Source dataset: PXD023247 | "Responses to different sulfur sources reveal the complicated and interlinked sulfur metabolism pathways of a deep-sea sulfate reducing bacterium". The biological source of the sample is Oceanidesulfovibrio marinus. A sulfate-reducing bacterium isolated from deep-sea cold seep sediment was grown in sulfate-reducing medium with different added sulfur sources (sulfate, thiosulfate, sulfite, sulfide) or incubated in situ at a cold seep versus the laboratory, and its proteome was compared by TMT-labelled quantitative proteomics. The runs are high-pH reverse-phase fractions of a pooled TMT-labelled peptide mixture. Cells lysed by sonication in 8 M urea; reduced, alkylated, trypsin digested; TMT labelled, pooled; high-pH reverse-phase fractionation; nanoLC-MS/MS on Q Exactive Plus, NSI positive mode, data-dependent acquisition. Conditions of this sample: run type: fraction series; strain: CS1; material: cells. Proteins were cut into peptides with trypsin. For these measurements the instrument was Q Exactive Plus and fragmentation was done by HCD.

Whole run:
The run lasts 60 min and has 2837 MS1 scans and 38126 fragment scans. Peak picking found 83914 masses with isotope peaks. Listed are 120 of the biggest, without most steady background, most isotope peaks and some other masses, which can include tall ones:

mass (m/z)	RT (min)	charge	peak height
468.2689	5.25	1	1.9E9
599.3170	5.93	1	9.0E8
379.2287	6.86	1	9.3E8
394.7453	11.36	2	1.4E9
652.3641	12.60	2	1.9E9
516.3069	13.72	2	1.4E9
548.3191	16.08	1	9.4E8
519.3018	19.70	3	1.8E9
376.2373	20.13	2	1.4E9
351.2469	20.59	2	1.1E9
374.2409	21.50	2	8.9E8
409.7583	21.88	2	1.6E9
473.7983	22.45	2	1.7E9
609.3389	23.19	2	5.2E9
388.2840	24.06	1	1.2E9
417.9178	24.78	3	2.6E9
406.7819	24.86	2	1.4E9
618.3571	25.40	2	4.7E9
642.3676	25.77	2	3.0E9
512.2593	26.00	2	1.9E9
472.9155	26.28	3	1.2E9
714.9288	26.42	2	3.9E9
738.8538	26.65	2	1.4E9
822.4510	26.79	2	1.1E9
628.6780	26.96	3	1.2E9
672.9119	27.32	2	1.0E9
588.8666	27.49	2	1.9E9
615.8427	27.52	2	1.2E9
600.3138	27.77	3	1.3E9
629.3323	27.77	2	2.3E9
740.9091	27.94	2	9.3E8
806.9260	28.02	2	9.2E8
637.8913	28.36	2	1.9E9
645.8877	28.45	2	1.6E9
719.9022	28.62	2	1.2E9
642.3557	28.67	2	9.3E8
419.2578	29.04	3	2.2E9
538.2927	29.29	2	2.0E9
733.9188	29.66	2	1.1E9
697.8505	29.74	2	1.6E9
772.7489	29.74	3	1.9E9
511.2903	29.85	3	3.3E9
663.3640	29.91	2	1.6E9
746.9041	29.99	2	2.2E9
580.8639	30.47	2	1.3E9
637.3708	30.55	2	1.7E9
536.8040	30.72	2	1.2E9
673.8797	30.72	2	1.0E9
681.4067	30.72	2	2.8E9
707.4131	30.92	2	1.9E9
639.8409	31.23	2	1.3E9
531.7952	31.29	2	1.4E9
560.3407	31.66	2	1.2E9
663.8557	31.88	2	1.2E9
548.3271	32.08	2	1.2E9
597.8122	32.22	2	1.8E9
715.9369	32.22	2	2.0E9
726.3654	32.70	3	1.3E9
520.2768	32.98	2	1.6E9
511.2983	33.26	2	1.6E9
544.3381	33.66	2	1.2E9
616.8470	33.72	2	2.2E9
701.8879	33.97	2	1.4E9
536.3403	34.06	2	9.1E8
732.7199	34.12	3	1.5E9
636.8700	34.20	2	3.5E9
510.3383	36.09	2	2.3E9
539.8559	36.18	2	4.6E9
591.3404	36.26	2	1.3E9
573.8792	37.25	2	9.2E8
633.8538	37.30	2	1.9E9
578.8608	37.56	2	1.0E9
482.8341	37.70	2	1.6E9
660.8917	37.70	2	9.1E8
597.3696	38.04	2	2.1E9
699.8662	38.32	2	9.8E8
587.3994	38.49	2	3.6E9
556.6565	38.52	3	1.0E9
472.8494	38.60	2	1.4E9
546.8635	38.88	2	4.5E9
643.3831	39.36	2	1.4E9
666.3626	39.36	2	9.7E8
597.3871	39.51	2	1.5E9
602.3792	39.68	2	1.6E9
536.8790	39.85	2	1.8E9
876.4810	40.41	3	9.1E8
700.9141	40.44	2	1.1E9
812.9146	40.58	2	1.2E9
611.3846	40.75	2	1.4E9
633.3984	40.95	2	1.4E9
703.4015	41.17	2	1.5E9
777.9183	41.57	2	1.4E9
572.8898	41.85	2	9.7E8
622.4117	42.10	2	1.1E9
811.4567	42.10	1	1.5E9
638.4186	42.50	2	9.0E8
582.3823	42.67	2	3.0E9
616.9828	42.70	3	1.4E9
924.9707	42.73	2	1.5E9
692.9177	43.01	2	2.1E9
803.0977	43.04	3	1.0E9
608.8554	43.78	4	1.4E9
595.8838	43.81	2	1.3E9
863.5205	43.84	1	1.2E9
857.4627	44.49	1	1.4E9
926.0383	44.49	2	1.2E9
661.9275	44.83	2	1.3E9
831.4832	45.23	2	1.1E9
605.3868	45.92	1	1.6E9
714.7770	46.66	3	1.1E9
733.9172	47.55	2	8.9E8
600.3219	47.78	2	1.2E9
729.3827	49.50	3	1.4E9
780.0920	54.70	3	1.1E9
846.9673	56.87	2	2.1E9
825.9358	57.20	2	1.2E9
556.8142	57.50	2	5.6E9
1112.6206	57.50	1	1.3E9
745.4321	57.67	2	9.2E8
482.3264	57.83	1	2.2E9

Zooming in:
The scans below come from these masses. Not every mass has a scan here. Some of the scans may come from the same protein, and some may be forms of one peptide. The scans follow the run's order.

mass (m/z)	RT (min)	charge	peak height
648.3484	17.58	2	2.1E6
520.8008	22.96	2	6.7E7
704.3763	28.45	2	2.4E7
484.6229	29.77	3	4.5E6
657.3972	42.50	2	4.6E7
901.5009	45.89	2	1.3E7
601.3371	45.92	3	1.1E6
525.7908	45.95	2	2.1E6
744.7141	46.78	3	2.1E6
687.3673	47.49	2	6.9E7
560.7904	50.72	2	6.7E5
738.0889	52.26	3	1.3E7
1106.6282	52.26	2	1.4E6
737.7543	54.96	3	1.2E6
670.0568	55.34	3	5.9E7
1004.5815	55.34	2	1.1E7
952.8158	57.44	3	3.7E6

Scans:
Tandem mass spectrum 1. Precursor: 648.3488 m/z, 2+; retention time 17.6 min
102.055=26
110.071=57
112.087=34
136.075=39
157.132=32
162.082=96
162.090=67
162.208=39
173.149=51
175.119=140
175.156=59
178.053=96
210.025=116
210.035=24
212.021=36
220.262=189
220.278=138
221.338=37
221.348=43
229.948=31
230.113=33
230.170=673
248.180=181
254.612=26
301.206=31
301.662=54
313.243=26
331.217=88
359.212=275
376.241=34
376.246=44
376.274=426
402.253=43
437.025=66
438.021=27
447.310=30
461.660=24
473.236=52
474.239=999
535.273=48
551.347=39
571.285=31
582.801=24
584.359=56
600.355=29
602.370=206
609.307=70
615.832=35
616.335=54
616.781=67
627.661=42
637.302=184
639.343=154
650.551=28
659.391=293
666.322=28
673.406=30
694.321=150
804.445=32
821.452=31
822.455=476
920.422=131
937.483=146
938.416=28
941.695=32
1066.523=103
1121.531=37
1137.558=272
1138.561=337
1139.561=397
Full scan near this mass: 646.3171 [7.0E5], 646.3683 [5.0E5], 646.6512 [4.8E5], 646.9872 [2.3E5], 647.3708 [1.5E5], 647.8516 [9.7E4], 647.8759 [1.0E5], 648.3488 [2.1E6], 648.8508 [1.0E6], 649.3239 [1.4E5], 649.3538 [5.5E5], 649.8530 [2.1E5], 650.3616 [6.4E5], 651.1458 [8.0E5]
Marked peaks:
* 376.27 = y1
* 602.37 = y3
* 659.39 = y4
* 822.46 = y5
* 937.48 = y6
* 359.21 = b1
* 474.24 = b2
* 637.30 = b3
* 694.32 = b4
* 920.42 = b6
* 584.36 = y3-H2O
* 804.45 = y5-H2O
* 331.22 = a1
* 609.31 = a3
* 639.34 = precursor-H2O++
* 102.06 = imm E
* 136.08 = imm Y
* 230.17 = cleaved tag
Likeliest peptide: (+229.16)-EDYGPEK(+229.16) (prob. 98%)
From: Uncharacterized protein (DQK91_13170, A0A6P1ZGG5)

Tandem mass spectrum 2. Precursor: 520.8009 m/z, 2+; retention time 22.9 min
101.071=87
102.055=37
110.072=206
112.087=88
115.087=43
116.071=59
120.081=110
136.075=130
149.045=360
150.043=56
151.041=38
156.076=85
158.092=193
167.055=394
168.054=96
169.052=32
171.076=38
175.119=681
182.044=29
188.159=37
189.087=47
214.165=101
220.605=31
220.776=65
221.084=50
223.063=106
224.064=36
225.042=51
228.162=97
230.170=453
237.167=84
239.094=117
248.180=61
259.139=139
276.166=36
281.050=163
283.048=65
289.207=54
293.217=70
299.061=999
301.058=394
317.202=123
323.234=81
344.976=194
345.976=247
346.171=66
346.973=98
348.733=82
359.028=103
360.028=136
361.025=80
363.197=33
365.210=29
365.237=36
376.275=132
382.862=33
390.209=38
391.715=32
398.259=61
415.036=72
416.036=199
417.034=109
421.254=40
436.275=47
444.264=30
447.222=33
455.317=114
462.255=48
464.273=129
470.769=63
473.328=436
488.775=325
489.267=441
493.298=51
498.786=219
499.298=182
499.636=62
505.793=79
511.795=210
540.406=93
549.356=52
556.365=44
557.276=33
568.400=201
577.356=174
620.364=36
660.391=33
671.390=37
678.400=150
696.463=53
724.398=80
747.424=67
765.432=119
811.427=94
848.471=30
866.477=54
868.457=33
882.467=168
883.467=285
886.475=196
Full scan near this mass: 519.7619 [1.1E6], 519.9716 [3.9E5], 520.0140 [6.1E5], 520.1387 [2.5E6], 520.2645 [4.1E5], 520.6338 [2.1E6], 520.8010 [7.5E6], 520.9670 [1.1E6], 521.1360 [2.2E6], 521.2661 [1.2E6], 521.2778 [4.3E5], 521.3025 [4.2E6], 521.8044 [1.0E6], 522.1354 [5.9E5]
Marked peaks:
* 175.12 = y1
* 276.17 = y2
* 363.20 = y3
* 724.40 = y6
* 317.20 = b1
* 464.27 = b2
* 577.36 = b3
* 678.40 = b4
* 765.43 = b5
* 866.48 = b6
* 158.09 = y1-NH3
* 259.14 = y2-NH3
* 346.17 = y3-NH3
* 447.22 = y4-NH3
* 660.39 = b4-H2O
* 747.42 = b5-H2O
* 848.47 = b6-H2O
* 289.21 = a1
* 436.28 = a2
* 549.36 = a3
* 511.80 = precursor-H2O++
* 112.09 = imm R-NH3
* 120.08 = imm F
* 230.17 = cleaved tag
Likeliest peptide: (+229.16)-SFITSTR (prob. 99%)
From: Phosphate uptake regulator PhoU (DQK91_12530, A0A6P1ZI39)

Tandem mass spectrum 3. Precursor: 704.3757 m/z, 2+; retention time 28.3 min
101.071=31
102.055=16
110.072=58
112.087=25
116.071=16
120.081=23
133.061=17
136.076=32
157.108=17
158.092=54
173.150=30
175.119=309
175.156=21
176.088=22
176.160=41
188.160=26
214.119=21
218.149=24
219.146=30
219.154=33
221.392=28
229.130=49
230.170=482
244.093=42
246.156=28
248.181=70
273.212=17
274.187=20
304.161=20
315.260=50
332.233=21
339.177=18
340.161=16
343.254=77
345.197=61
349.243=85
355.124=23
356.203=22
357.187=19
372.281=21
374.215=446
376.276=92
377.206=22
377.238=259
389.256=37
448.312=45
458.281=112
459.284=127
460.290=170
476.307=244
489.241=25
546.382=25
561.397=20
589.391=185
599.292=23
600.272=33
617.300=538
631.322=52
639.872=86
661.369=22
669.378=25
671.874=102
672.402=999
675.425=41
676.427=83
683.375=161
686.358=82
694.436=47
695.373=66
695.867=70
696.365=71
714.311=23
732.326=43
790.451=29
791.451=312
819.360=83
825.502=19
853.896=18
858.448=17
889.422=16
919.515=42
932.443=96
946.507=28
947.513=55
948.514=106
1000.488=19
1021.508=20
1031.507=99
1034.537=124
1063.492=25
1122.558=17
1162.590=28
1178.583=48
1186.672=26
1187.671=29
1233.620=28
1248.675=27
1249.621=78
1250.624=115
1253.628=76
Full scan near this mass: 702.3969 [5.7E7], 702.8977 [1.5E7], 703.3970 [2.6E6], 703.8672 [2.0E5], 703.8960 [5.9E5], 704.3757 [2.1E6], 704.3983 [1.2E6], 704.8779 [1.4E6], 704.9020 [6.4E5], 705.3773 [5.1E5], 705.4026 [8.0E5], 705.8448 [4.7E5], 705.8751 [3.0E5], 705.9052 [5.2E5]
Marked peaks:
* 175.12 = y1
* 246.16 = y2
* 374.22 = y3
* 489.24 = y4
* 617.30 = y5
* 732.33 = y6
* 819.36 = y7
* 932.44 = y8
* 1031.51 = y9
* 377.24 = b1
* 476.31 = b2
* 589.39 = b3
* 676.43 = b4
* 791.45 = b5
* 919.52 = b6
* 1034.54 = b7
* 1162.59 = b8
* 1233.62 = b9
* 157.11 = y1-H2O
* 158.09 = y1-NH3
* 229.13 = y2-NH3
* 356.20 = y3-H2O
* 357.19 = y3-NH3
* 599.29 = y5-H2O
* 600.27 = y5-NH3
* 714.31 = y6-H2O
* 349.24 = a1
* 448.31 = a2
* 561.40 = a3
* 695.37 = precursor-H2O++
* 695.87 = precursor-NH3++
* 244.09 = internal N(+0.98)Q
* 101.07 = imm Q
* 112.09 = imm R-NH3
* 120.08 = imm F
* 230.17 = cleaved tag
* 696.37 = precursor-NH3++ iso1
Likeliest peptide: (+229.16)-FVISN(+0.98)QDQAR (prob. 99%)
From: Uncharacterized protein (DQK91_13170, A0A6P1ZGG5)

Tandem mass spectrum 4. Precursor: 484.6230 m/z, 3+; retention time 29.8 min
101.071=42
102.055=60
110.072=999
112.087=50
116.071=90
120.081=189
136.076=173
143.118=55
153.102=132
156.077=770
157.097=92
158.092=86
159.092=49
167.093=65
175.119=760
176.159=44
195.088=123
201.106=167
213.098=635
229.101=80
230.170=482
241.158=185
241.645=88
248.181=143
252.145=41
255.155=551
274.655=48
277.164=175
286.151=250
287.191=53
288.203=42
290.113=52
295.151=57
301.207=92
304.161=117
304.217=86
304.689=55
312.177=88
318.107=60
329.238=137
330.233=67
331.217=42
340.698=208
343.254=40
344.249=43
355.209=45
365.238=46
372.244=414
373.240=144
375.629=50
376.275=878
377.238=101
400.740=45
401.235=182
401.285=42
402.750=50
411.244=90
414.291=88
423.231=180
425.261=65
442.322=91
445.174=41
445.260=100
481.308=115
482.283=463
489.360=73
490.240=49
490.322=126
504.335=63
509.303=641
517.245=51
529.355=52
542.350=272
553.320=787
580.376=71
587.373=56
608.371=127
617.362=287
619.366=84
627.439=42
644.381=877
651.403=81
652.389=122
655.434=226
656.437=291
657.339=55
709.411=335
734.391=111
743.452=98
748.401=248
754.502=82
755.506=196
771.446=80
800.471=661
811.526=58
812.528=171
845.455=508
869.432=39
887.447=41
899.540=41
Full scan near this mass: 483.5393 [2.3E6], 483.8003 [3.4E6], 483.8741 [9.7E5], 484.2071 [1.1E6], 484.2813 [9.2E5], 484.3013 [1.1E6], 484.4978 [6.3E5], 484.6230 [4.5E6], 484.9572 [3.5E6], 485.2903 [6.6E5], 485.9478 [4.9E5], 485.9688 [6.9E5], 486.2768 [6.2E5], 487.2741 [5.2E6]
Marked peaks:
* 175.12 = y1
* 312.18 = y2
* 425.26 = y3
* 482.28 = y4
* 241.65 = y4++
* 553.32 = y5
* 277.16 = y5++
* 652.39 = y6
* 709.41 = y7
* 355.21 = y7++
* 329.24 = b1
* 442.32 = b2
* 529.36 = b3
* 644.38 = b4
* 743.45 = b5
* 800.47 = b6
* 899.54 = b7
* 158.09 = y1-NH3
* 295.15 = y2-NH3
* 110.07 = imm H
* 112.09 = imm R-NH3
* 230.17 = cleaved tag
Likeliest peptide: (+229.16)-VISDVGVAGIHR (prob. 99%)
From: Nickel pincer cofactor biosynthesis protein LarB (larB, A0A6P1ZNA3)

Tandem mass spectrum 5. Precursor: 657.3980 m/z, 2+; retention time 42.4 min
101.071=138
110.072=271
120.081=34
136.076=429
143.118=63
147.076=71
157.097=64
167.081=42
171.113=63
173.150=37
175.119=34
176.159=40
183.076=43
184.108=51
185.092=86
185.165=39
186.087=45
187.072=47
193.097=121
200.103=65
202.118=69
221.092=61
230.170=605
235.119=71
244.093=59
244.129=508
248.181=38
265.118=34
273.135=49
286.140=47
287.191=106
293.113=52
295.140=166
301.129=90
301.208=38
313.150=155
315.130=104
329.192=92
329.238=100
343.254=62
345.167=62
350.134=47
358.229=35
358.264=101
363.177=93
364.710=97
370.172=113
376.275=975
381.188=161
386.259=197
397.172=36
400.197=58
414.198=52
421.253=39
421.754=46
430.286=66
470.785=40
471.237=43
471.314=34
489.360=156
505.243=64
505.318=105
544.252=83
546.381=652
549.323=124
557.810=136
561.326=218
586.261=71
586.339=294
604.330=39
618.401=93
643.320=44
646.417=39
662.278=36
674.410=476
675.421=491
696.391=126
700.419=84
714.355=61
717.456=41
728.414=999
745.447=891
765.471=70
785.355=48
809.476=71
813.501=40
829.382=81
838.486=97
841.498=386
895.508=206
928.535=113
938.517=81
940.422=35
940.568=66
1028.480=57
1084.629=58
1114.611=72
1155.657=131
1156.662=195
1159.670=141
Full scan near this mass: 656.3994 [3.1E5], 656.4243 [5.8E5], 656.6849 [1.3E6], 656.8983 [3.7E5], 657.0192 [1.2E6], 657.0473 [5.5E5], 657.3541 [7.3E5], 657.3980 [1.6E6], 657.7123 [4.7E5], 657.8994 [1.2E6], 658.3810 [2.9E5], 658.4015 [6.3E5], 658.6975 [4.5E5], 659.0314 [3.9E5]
Marked peaks:
* 376.28 = y1
* 505.32 = y2
* 618.40 = y3
* 765.47 = y4
* 928.54 = y5
* 287.19 = b1
* 386.26 = b2
* 549.32 = b3
* 696.39 = b4
* 809.48 = b5
* 938.52 = b6
* 358.26 = a2
* 120.08 = imm F
* 136.08 = imm Y
* 230.17 = cleaved tag
Likeliest peptide: (+229.16)-GVYFLEK(+229.16) (prob. 99%)
From: Phosphate uptake regulator PhoU (DQK91_12530, A0A6P1ZI39)

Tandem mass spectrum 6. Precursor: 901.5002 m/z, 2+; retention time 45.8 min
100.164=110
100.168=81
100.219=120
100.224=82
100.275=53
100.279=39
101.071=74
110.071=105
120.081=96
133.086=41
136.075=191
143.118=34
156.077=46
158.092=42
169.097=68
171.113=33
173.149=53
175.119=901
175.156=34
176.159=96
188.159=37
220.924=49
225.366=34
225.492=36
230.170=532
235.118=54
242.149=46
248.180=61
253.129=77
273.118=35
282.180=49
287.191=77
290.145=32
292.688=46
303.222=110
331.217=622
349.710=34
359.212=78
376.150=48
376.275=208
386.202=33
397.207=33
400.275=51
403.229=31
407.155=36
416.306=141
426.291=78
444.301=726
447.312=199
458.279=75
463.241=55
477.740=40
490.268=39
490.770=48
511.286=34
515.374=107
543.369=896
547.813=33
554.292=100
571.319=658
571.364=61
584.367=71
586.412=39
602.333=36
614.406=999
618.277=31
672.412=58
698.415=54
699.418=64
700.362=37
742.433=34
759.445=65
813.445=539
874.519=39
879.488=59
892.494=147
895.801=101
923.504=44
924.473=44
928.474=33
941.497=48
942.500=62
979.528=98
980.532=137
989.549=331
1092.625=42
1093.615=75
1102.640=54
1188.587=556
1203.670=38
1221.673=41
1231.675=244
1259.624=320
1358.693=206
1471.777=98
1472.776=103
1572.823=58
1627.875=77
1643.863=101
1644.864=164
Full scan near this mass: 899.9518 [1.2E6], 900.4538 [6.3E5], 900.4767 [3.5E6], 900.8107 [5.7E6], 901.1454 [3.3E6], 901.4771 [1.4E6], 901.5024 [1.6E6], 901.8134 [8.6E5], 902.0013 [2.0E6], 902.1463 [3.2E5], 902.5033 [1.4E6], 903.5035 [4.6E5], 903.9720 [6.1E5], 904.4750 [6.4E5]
Marked peaks:
* 175.12 = y1
* 290.15 = y2
* 403.23 = y3
* 571.32 = y5
* 700.36 = y6
* 813.45 = y7
* 928.47 = y8
* 1188.59 = y10
* 1259.62 = y11
* 1358.69 = y12
* 1471.78 = y13
* 331.22 = b1
* 444.30 = b2
* 543.37 = b3
* 614.41 = b4
* 874.52 = b6
* 989.55 = b7
* 1102.64 = b8
* 1231.68 = b9
* 1627.88 = b13
* 158.09 = y1-NH3
* 273.12 = y2-NH3
* 386.20 = y3-NH3
* 554.29 = y5-NH3
* 426.29 = b2-H2O
* 303.22 = a1
* 416.31 = a2
* 515.37 = a3
* 586.41 = a4
* 892.49 = precursor-H2O++
* 143.12 = internal VA-CO
* 169.10 = internal AP
* 171.11 = internal VA
* 282.18 = internal PAL
* 376.15 = internal PYD
* 397.21 = internal PALD
* 618.28 = internal PYDIE
* 136.08 = imm Y
* 230.17 = cleaved tag
* 1472.78 = y13 iso1
Likeliest peptide: (+229.16)-TIVAPYDIEPALDR (prob. 99%)
From: Cobyric acid synthase (cobQ, A0A6P1ZC27)
Looks chimeric with: (+229.16)-EVLTSYGLQYDFIQDNHAK(+229.16) (3+), giving y1 376.28, y2 447.31, b2 458.28, b3 571.36, y3 584.37, b4 672.41, y4 698.42, b5 759.45, y6 941.50, b7 979.53

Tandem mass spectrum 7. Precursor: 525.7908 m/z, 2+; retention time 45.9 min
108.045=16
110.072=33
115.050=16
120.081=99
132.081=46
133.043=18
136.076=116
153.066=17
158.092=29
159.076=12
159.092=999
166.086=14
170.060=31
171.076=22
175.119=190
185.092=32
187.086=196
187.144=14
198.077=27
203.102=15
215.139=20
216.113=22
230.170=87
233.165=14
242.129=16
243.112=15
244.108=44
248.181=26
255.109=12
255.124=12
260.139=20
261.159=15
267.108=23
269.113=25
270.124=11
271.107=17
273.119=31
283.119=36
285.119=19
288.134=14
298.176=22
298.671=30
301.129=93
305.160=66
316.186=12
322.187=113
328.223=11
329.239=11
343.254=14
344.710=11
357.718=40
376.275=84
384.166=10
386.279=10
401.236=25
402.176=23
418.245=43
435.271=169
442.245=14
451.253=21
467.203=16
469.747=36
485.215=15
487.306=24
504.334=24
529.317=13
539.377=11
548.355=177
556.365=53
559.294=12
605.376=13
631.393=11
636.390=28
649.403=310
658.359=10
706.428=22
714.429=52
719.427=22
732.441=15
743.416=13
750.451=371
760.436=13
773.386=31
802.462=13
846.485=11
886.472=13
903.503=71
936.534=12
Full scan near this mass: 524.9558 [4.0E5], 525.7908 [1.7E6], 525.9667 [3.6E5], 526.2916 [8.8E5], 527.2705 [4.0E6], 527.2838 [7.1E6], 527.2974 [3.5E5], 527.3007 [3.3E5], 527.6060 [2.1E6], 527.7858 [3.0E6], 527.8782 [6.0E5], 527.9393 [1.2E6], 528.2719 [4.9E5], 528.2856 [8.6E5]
Marked peaks:
* 175.12 = y1
* 322.19 = y2
* 435.27 = y3
* 548.36 = y4
* 649.40 = y5
* 750.45 = y6
* 936.53 = y7
* 115.05 = b2
* 301.13 = b3
* 402.18 = b4
* 158.09 = y1-NH3
* 305.16 = y2-NH3
* 418.25 = y3-NH3
* 631.39 = y5-H2O
* 732.44 = y6-H2O
* 283.12 = b3-H2O
* 384.17 = b4-H2O
* 485.22 = b5-H2O
* 185.09 = internal TT-H2O
* 187.14 = internal TI-CO
* 203.10 = internal TT
* 215.14 = internal TI
* 216.11 = internal GW-CO
* 233.17 = internal LF-CO
* 244.11 = internal GW
* 260.14 = internal WT-CO
* 261.16 = internal LF
* 270.12 = internal WT-H2O
* 288.13 = internal WT
* 298.18 = internal TTI-H2O
* 316.19 = internal TTI
* 328.22 = internal TIL
* 120.08 = imm F
* 159.09 = imm W
Likeliest peptide: GGWTTILFR (prob. 99%)
From: Uncharacterized protein (DQK91_13170, A0A6P1ZGG5)

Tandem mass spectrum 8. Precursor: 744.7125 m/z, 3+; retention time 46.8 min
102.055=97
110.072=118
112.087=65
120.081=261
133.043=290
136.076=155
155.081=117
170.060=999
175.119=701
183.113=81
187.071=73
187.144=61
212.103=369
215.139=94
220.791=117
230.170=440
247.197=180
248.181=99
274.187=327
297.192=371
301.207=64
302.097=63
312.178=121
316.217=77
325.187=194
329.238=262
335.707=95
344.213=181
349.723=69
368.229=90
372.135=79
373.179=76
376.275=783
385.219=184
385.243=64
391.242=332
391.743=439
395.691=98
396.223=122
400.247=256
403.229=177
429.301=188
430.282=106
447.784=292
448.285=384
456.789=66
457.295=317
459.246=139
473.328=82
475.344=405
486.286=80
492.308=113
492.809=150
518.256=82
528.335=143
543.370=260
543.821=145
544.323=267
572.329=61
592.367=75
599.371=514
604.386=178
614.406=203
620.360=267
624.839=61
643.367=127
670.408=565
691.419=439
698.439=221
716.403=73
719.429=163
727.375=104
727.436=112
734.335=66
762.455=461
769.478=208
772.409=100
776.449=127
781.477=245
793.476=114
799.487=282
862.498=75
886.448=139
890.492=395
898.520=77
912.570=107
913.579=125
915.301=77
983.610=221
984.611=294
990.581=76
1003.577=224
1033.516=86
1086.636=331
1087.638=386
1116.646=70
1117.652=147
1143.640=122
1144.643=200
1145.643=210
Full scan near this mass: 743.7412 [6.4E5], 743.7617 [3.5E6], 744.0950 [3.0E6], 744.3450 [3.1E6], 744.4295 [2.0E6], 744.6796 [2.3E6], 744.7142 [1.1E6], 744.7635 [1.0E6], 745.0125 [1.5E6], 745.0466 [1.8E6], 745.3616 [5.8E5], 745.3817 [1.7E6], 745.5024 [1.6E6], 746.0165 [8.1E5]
Marked peaks:
* 175.12 = y1
* 312.18 = y2
* 459.25 = y3
* 572.33 = y4
* 643.37 = y5
* 772.41 = y6
* 886.45 = y7
* 1033.52 = y8
* 344.21 = b1
* 457.30 = b2
* 528.34 = b3
* 599.37 = b4
* 670.41 = b5
* 769.48 = b6
* 898.52 = b7
* 316.22 = a1
* 429.30 = a2
* 302.10 = internal EDG
* 102.06 = imm E
* 110.07 = imm H
* 112.09 = imm R-NH3
* 120.08 = imm F
* 230.17 = cleaved tag
Likeliest peptide: (+229.16)-NLAAAVEDGEFNEALFHR (prob. 99%)
From: Sigma-54-dependent Fis family transcriptional regulator (DQK91_21600, A0A6P1Z9N8)
Looks chimeric with: (+229.16)-AGAGLVTIAC(+57.02)PGGIASEVK(+229.16) (3+), giving y1 376.28, y2 475.34, b4 486.29, y3 604.39, y4 691.42, b6 698.44, y5 762.46, b7 799.49, b8 912.57, b9 983.61, y9 1086.64, b10 1143.64

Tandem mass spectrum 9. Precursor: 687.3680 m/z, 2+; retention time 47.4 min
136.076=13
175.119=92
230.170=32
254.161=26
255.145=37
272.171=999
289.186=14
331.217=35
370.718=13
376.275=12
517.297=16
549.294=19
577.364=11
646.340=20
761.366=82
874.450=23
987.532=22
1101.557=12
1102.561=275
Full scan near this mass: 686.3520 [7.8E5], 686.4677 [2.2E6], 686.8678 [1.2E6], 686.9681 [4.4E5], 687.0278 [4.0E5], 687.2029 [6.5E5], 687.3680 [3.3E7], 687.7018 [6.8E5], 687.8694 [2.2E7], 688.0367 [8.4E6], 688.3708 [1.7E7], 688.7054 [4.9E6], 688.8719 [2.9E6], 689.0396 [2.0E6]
Marked peaks:
* 175.12 = y1
* 272.17 = y2
* 331.22 = b1
* 517.30 = b2
* 646.34 = b3
* 761.37 = b4
* 874.45 = b5
* 987.53 = b6
* 1102.56 = b7
* 254.16 = y2-H2O
* 255.15 = y2-NH3
* 230.17 = cleaved tag
Likeliest peptide: (+229.16)-TWEDLLDPR (prob. 99%)
From: ABC transporter substrate-binding protein (E8L03_11720, A0ABX6NG55)

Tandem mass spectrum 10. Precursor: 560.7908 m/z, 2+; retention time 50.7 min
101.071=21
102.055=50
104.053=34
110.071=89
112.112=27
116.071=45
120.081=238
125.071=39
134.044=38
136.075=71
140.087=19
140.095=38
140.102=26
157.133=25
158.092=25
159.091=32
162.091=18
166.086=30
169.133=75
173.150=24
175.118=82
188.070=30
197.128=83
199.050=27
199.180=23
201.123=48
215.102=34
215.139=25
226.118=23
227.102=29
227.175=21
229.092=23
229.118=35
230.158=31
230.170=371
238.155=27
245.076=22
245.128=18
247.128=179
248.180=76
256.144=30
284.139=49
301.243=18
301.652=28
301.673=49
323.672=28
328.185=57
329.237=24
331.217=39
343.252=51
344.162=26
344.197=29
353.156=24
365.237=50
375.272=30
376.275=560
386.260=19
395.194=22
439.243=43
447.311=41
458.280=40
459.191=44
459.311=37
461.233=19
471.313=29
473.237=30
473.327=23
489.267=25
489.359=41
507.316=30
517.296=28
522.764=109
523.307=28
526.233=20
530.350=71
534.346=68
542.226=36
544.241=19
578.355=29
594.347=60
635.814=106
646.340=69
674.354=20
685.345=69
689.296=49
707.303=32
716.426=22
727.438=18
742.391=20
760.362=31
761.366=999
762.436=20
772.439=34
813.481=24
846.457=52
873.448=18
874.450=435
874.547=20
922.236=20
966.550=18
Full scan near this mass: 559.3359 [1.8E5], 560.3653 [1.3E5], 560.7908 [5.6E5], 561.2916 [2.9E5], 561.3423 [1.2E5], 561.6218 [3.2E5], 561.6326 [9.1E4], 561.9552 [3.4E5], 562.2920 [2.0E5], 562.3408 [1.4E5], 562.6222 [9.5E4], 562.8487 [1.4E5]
Relative to scan 9, this peptide measures about 253.15 Da lighter. Recurring here: scan 9's b1, b2, b3, b4 and b5.
Marked peaks:
* 134.04 = y1
* 247.13 = y2
* 331.22 = b1
* 517.30 = b2
* 646.34 = b3
* 761.37 = b4
* 874.45 = b5
* 229.12 = y2-H2O
* 846.46 = a5
* 544.24 = internal WEDL
* 102.06 = imm E
* 159.09 = imm W
* 230.17 = cleaved tag
Likeliest peptide: (+229.16)-TWEDLLD (prob. 95%)
From: ABC transporter substrate-binding protein (E8L03_11720, A0ABX6NG55)

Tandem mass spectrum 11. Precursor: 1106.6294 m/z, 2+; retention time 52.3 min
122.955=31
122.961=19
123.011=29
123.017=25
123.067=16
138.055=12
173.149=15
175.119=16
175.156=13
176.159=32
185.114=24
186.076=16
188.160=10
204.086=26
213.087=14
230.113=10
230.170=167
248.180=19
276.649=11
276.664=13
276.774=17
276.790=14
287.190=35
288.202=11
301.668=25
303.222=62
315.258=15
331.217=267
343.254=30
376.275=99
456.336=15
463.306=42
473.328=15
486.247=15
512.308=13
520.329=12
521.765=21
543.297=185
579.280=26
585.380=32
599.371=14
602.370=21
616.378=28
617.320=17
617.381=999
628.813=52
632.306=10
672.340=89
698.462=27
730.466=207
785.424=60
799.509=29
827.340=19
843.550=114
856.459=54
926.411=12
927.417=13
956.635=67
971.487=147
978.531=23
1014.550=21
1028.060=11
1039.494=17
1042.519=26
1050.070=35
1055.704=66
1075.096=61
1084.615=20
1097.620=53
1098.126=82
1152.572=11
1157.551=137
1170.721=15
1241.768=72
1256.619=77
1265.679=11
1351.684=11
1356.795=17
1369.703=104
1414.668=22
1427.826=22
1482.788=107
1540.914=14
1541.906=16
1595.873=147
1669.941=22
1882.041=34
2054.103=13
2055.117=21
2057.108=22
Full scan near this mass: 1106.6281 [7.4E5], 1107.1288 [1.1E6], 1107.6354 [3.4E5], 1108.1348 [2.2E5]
Marked peaks:
* 376.28 = y1
* 463.31 = y2
* 520.33 = y3
* 617.38 = y4
* 730.47 = y5
* 843.55 = y6
* 956.64 = y7
* 1055.70 = y8
* 1170.72 = y9
* 1241.77 = y10
* 1356.80 = y11
* 1427.83 = y12
* 1540.91 = y13
* 1669.94 = y14
* 1882.04 = y16
* 331.22 = b1
* 543.30 = b3
* 672.34 = b4
* 785.42 = b5
* 856.46 = b6
* 971.49 = b7
* 1042.52 = b8
* 1157.55 = b9
* 1256.62 = b10
* 1369.70 = b11
* 1482.79 = b12
* 1595.87 = b13
* 599.37 = y4-H2O
* 1351.68 = b11-H2O
* 303.22 = a1
* 1097.62 = precursor-H2O++
* 213.09 = internal PD
* 230.17 = cleaved tag
* 1098.13 = precursor-H2O++ iso1
* 1541.91 = y13 iso1
Likeliest peptide: (+229.16)-TPDELADADVILLPGSK(+229.16) (prob. 99%)
From: Cobyric acid synthase (cobQ, A0A6P1ZC27)
Looks chimeric with: (+229.16)-LIEITPSPWPGM(+15.99)TQELR (2+), giving y1 175.12, y2 288.20, b2 456.34, b3 585.38, b4 698.46, b5 799.51, y12 1414.67

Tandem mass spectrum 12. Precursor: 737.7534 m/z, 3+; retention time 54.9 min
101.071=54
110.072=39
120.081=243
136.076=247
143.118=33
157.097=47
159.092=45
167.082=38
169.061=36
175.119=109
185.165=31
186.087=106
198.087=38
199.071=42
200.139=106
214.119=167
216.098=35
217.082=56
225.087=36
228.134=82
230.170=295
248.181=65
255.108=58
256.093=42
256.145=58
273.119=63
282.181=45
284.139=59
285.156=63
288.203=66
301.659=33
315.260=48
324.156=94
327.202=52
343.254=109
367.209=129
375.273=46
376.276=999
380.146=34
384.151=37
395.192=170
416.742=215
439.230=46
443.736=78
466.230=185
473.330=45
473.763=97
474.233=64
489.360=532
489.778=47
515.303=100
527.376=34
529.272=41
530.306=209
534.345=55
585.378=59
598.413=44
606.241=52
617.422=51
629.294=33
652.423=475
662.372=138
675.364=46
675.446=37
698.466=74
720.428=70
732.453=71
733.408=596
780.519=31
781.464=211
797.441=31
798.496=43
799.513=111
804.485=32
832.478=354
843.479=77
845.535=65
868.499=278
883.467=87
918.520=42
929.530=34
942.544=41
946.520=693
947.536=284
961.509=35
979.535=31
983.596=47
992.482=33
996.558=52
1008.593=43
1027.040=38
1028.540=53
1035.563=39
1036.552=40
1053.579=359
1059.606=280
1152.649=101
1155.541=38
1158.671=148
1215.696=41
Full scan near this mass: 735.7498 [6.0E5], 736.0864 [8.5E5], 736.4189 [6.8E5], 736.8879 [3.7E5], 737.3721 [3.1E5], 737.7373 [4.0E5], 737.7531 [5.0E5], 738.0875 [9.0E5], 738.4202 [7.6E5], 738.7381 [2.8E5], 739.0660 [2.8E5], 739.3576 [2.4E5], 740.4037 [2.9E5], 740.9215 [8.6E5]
Marked peaks:
* 376.28 = y1
* 489.36 = y2
* 652.42 = y3
* 781.46 = y4
* 868.50 = y5
* 996.56 = y6
* 1053.58 = y7
* 1152.65 = y8
* 343.25 = b1
* 515.30 = b3
* 662.37 = b4
* 733.41 = b5
* 832.48 = b6
* 946.52 = b7
* 1059.61 = b8
* 1158.67 = b9
* 1215.70 = b10
* 979.54 = y6-NH3
* 489.78 = y6-H2O++
* 1035.56 = y7-H2O
* 1036.55 = y7-NH3
* 315.26 = a1
* 804.49 = a6
* 918.52 = a7
* 157.10 = internal VG
* 186.09 = internal GQ
* 198.09 = internal QS-H2O
* 199.07 = internal SE-H2O
* 200.14 = internal NI-CO
* 214.12 = internal VN
* 216.10 = internal QS
* 217.08 = internal SE
* 228.13 = internal NI
* 255.11 = internal GQS-H2O
* 273.12 = internal GQS
* 285.16 = internal AVN
* 327.20 = internal VNI
* 380.15 = internal SEY
* 101.07 = imm Q
* 120.08 = imm F
* 136.08 = imm Y
* 230.17 = cleaved tag
Likeliest peptide: (+229.16)-IGDFAVNIVGQSEYLK(+229.16) (prob. 99%)
From: Phosphate uptake regulator PhoU (DQK91_12530, A0A6P1ZI39)

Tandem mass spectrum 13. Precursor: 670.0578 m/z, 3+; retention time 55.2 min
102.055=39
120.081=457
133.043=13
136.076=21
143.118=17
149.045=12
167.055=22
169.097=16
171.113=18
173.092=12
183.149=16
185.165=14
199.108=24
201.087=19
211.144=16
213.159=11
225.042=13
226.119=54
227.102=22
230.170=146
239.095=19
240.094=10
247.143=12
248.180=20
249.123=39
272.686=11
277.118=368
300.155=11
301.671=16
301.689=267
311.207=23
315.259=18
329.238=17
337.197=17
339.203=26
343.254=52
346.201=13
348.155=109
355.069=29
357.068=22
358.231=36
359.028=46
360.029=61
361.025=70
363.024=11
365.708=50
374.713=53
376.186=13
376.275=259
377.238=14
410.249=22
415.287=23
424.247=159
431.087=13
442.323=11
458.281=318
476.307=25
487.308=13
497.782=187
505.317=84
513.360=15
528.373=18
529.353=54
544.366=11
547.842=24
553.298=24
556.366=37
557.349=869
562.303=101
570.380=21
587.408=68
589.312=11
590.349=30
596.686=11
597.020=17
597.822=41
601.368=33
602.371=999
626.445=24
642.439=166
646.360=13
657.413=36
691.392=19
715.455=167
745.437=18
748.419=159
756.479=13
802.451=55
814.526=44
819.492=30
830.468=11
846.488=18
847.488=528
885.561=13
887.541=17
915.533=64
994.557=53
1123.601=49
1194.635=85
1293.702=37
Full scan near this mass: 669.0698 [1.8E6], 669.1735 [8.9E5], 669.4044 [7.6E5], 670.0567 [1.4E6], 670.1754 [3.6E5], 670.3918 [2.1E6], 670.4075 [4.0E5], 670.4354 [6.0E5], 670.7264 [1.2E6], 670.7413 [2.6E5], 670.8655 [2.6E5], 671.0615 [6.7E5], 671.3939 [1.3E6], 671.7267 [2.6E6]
Marked peaks:
* 376.28 = y1
* 505.32 = y2
* 602.37 = y3
* 301.69 = y3++
* 715.46 = y4
* 358.23 = y4++
* 814.53 = y5
* 885.56 = y6
* 377.24 = b1
* 476.31 = b2
* 590.35 = b3
* 691.39 = b4
* 748.42 = b5
* 847.49 = b6
* 994.56 = b7
* 1123.60 = b8
* 1194.64 = b9
* 1293.70 = b10
* 487.31 = y2-H2O
* 830.47 = b6-NH3
* 819.49 = a6
* 143.12 = internal AV-CO
* 171.11 = internal AV
* 173.09 = internal EA-CO
* 183.15 = internal LP-CO
* 185.17 = internal VL-CO
* 199.11 = internal PE-CO
* 201.09 = internal EA
* 211.14 = internal LP
* 213.16 = internal VL
* 227.10 = internal PE
* 247.14 = internal VF
* 249.12 = internal FE-CO
* 277.12 = internal FE
* 300.16 = internal EAV
* 348.16 = internal FEA
* 376.19 = internal VFE
* 102.06 = imm E
* 120.08 = imm F
* 230.17 = cleaved tag
Likeliest peptide: (+229.16)-FVNTGVFEAVLPEK(+229.16) (prob. 99%)
From: ABC transporter substrate-binding protein (E8L03_11720, A0ABX6NG55)

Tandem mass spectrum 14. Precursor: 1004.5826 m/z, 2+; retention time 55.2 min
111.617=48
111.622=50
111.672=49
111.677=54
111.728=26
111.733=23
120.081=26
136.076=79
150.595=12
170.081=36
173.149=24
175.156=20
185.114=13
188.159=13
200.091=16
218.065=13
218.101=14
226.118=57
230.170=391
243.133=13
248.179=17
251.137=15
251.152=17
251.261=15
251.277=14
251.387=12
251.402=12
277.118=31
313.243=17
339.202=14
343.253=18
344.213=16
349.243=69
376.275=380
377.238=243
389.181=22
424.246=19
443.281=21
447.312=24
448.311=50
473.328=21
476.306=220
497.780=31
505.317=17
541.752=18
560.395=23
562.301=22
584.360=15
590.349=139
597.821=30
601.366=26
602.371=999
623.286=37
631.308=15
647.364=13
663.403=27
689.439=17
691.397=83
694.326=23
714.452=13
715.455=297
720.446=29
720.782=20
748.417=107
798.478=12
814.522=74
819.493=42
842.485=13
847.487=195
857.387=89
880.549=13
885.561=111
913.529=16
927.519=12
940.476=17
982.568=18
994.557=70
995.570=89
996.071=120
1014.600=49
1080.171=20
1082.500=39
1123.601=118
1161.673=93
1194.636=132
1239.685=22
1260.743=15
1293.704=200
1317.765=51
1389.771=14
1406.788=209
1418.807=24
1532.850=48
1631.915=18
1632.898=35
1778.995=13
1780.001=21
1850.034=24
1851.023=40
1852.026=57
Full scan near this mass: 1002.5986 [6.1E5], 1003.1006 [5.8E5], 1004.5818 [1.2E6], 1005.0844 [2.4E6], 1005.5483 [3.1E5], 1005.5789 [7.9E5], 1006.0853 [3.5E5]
The same neutral mass as scan 13, in a different charge state and at about the same time. Shared peaks include scan 13's b9, b10, y1, y2, y3, y4, y5 and y6.
Marked peaks:
* 376.28 = y1
* 505.32 = y2
* 602.37 = y3
* 715.46 = y4
* 814.52 = y5
* 885.56 = y6
* 1014.60 = y7
* 1161.67 = y8
* 1260.74 = y9
* 1317.77 = y10
* 1418.81 = y11
* 1532.85 = y12
* 1631.92 = y13
* 377.24 = b1
* 476.31 = b2
* 590.35 = b3
* 691.40 = b4
* 748.42 = b5
* 847.49 = b6
* 994.56 = b7
* 1123.60 = b8
* 1194.64 = b9
* 1293.70 = b10
* 1406.79 = b11
* 584.36 = y3-H2O
* 1389.77 = b11-NH3
* 349.24 = a1
* 448.31 = a2
* 663.40 = a4
* 819.49 = a6
* 995.57 = precursor-H2O++
* 996.07 = precursor-NH3++
* 277.12 = internal FE
* 120.08 = imm F
* 230.17 = cleaved tag
Likeliest peptide: (+229.16)-FVNTGVFEAVLPEK(+229.16) (prob. 99%)
From: ABC transporter substrate-binding protein (E8L03_11720, A0ABX6NG55)

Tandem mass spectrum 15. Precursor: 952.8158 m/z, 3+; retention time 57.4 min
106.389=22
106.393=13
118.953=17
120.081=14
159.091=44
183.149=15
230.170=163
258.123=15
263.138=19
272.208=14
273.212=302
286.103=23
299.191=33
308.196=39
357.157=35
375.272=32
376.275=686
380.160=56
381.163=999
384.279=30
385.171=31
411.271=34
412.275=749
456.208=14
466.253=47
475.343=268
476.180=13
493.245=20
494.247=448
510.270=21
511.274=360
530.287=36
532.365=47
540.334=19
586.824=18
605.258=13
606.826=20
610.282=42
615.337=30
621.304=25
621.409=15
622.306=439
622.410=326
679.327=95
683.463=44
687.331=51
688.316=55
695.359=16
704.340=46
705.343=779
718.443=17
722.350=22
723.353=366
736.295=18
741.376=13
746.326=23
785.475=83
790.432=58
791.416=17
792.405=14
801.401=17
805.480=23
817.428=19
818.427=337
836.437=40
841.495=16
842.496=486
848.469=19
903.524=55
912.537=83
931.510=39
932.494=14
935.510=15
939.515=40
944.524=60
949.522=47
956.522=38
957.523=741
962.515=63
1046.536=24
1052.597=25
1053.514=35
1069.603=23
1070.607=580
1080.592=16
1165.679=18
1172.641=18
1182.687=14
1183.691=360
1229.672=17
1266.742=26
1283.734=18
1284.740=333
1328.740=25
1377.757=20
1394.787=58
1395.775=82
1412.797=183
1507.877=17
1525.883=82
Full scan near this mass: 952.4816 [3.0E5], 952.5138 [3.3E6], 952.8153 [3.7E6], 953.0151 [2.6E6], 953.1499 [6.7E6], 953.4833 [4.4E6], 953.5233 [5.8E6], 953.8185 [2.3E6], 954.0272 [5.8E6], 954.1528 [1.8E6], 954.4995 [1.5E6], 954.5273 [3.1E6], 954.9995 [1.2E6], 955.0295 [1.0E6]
Marked peaks: none made
Likeliest peptide: unknown

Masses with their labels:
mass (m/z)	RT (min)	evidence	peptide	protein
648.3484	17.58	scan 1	(+229.16)-EDYGPEK(+229.16)	Uncharacterized protein (A0A6P1ZGG5)
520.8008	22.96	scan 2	(+229.16)-SFITSTR	Phosphate uptake regulator PhoU (A0A6P1ZI39)
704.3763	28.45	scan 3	(+229.16)-FVISN(+0.98)QDQAR	Uncharacterized protein (A0A6P1ZGG5)
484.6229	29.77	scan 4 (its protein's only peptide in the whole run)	(+229.16)-VISDVGVAGIHR	larB (rests on one peptide)
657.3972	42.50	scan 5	(+229.16)-GVYFLEK(+229.16)	Phosphate uptake regulator PhoU (A0A6P1ZI39)
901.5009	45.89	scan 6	(+229.16)-TIVAPYDIEPALDR	cobQ
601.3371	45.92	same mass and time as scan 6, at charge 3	(+229.16)-TIVAPYDIEPALDR	cobQ
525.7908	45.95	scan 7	GGWTTILFR	Uncharacterized protein (A0A6P1ZGG5)
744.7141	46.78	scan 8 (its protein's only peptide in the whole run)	(+229.16)-NLAAAVEDGEFNEALFHR	Sigma-54-dependent Fis family transcriptional regulator (A0A6P1Z9N8) (rests on one peptide)
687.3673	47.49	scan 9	(+229.16)-TWEDLLDPR	ABC transporter substrate-binding protein (A0ABX6NG55)
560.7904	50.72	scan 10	(+229.16)-TWEDLLD	ABC transporter substrate-binding protein (A0ABX6NG55)
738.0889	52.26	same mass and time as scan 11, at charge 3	(+229.16)-TPDELADADVILLPGSK(+229.16)	cobQ
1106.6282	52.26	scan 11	(+229.16)-TPDELADADVILLPGSK(+229.16)	cobQ
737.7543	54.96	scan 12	(+229.16)-IGDFAVNIVGQSEYLK(+229.16)	Phosphate uptake regulator PhoU (A0A6P1ZI39)
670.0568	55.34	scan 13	(+229.16)-FVNTGVFEAVLPEK(+229.16)	ABC transporter substrate-binding protein (A0ABX6NG55)
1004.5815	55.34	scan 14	(+229.16)-FVNTGVFEAVLPEK(+229.16)	ABC transporter substrate-binding protein (A0ABX6NG55)
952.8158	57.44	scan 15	no label	-

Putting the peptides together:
- Scans 1, 3 and 7: 3 peptides of Uncharacterized protein (DQK91_13170, A0A6P1ZGG5). These scans cover residues 31-39, 48-54 and 73-82 of its 99 residues.
- Scans 2, 5 and 12: 3 peptides of Phosphate uptake regulator PhoU (DQK91_12530, A0A6P1ZI39). These scans cover residues 95-110, 520-526 and 541-547 of its 568 residues.
- Scans 6 and 11: 2 peptides of Cobyric acid synthase (cobQ, A0A6P1ZC27). These scans cover residues 286-302 and 470-483 of its 504 residues.
- Scans 9, 10, 13 and 14: 3 peptides of ABC transporter substrate-binding protein (E8L03_11720, A0ABX6NG55). These scans cover residues 104-117 and 159-167 of its 341 residues.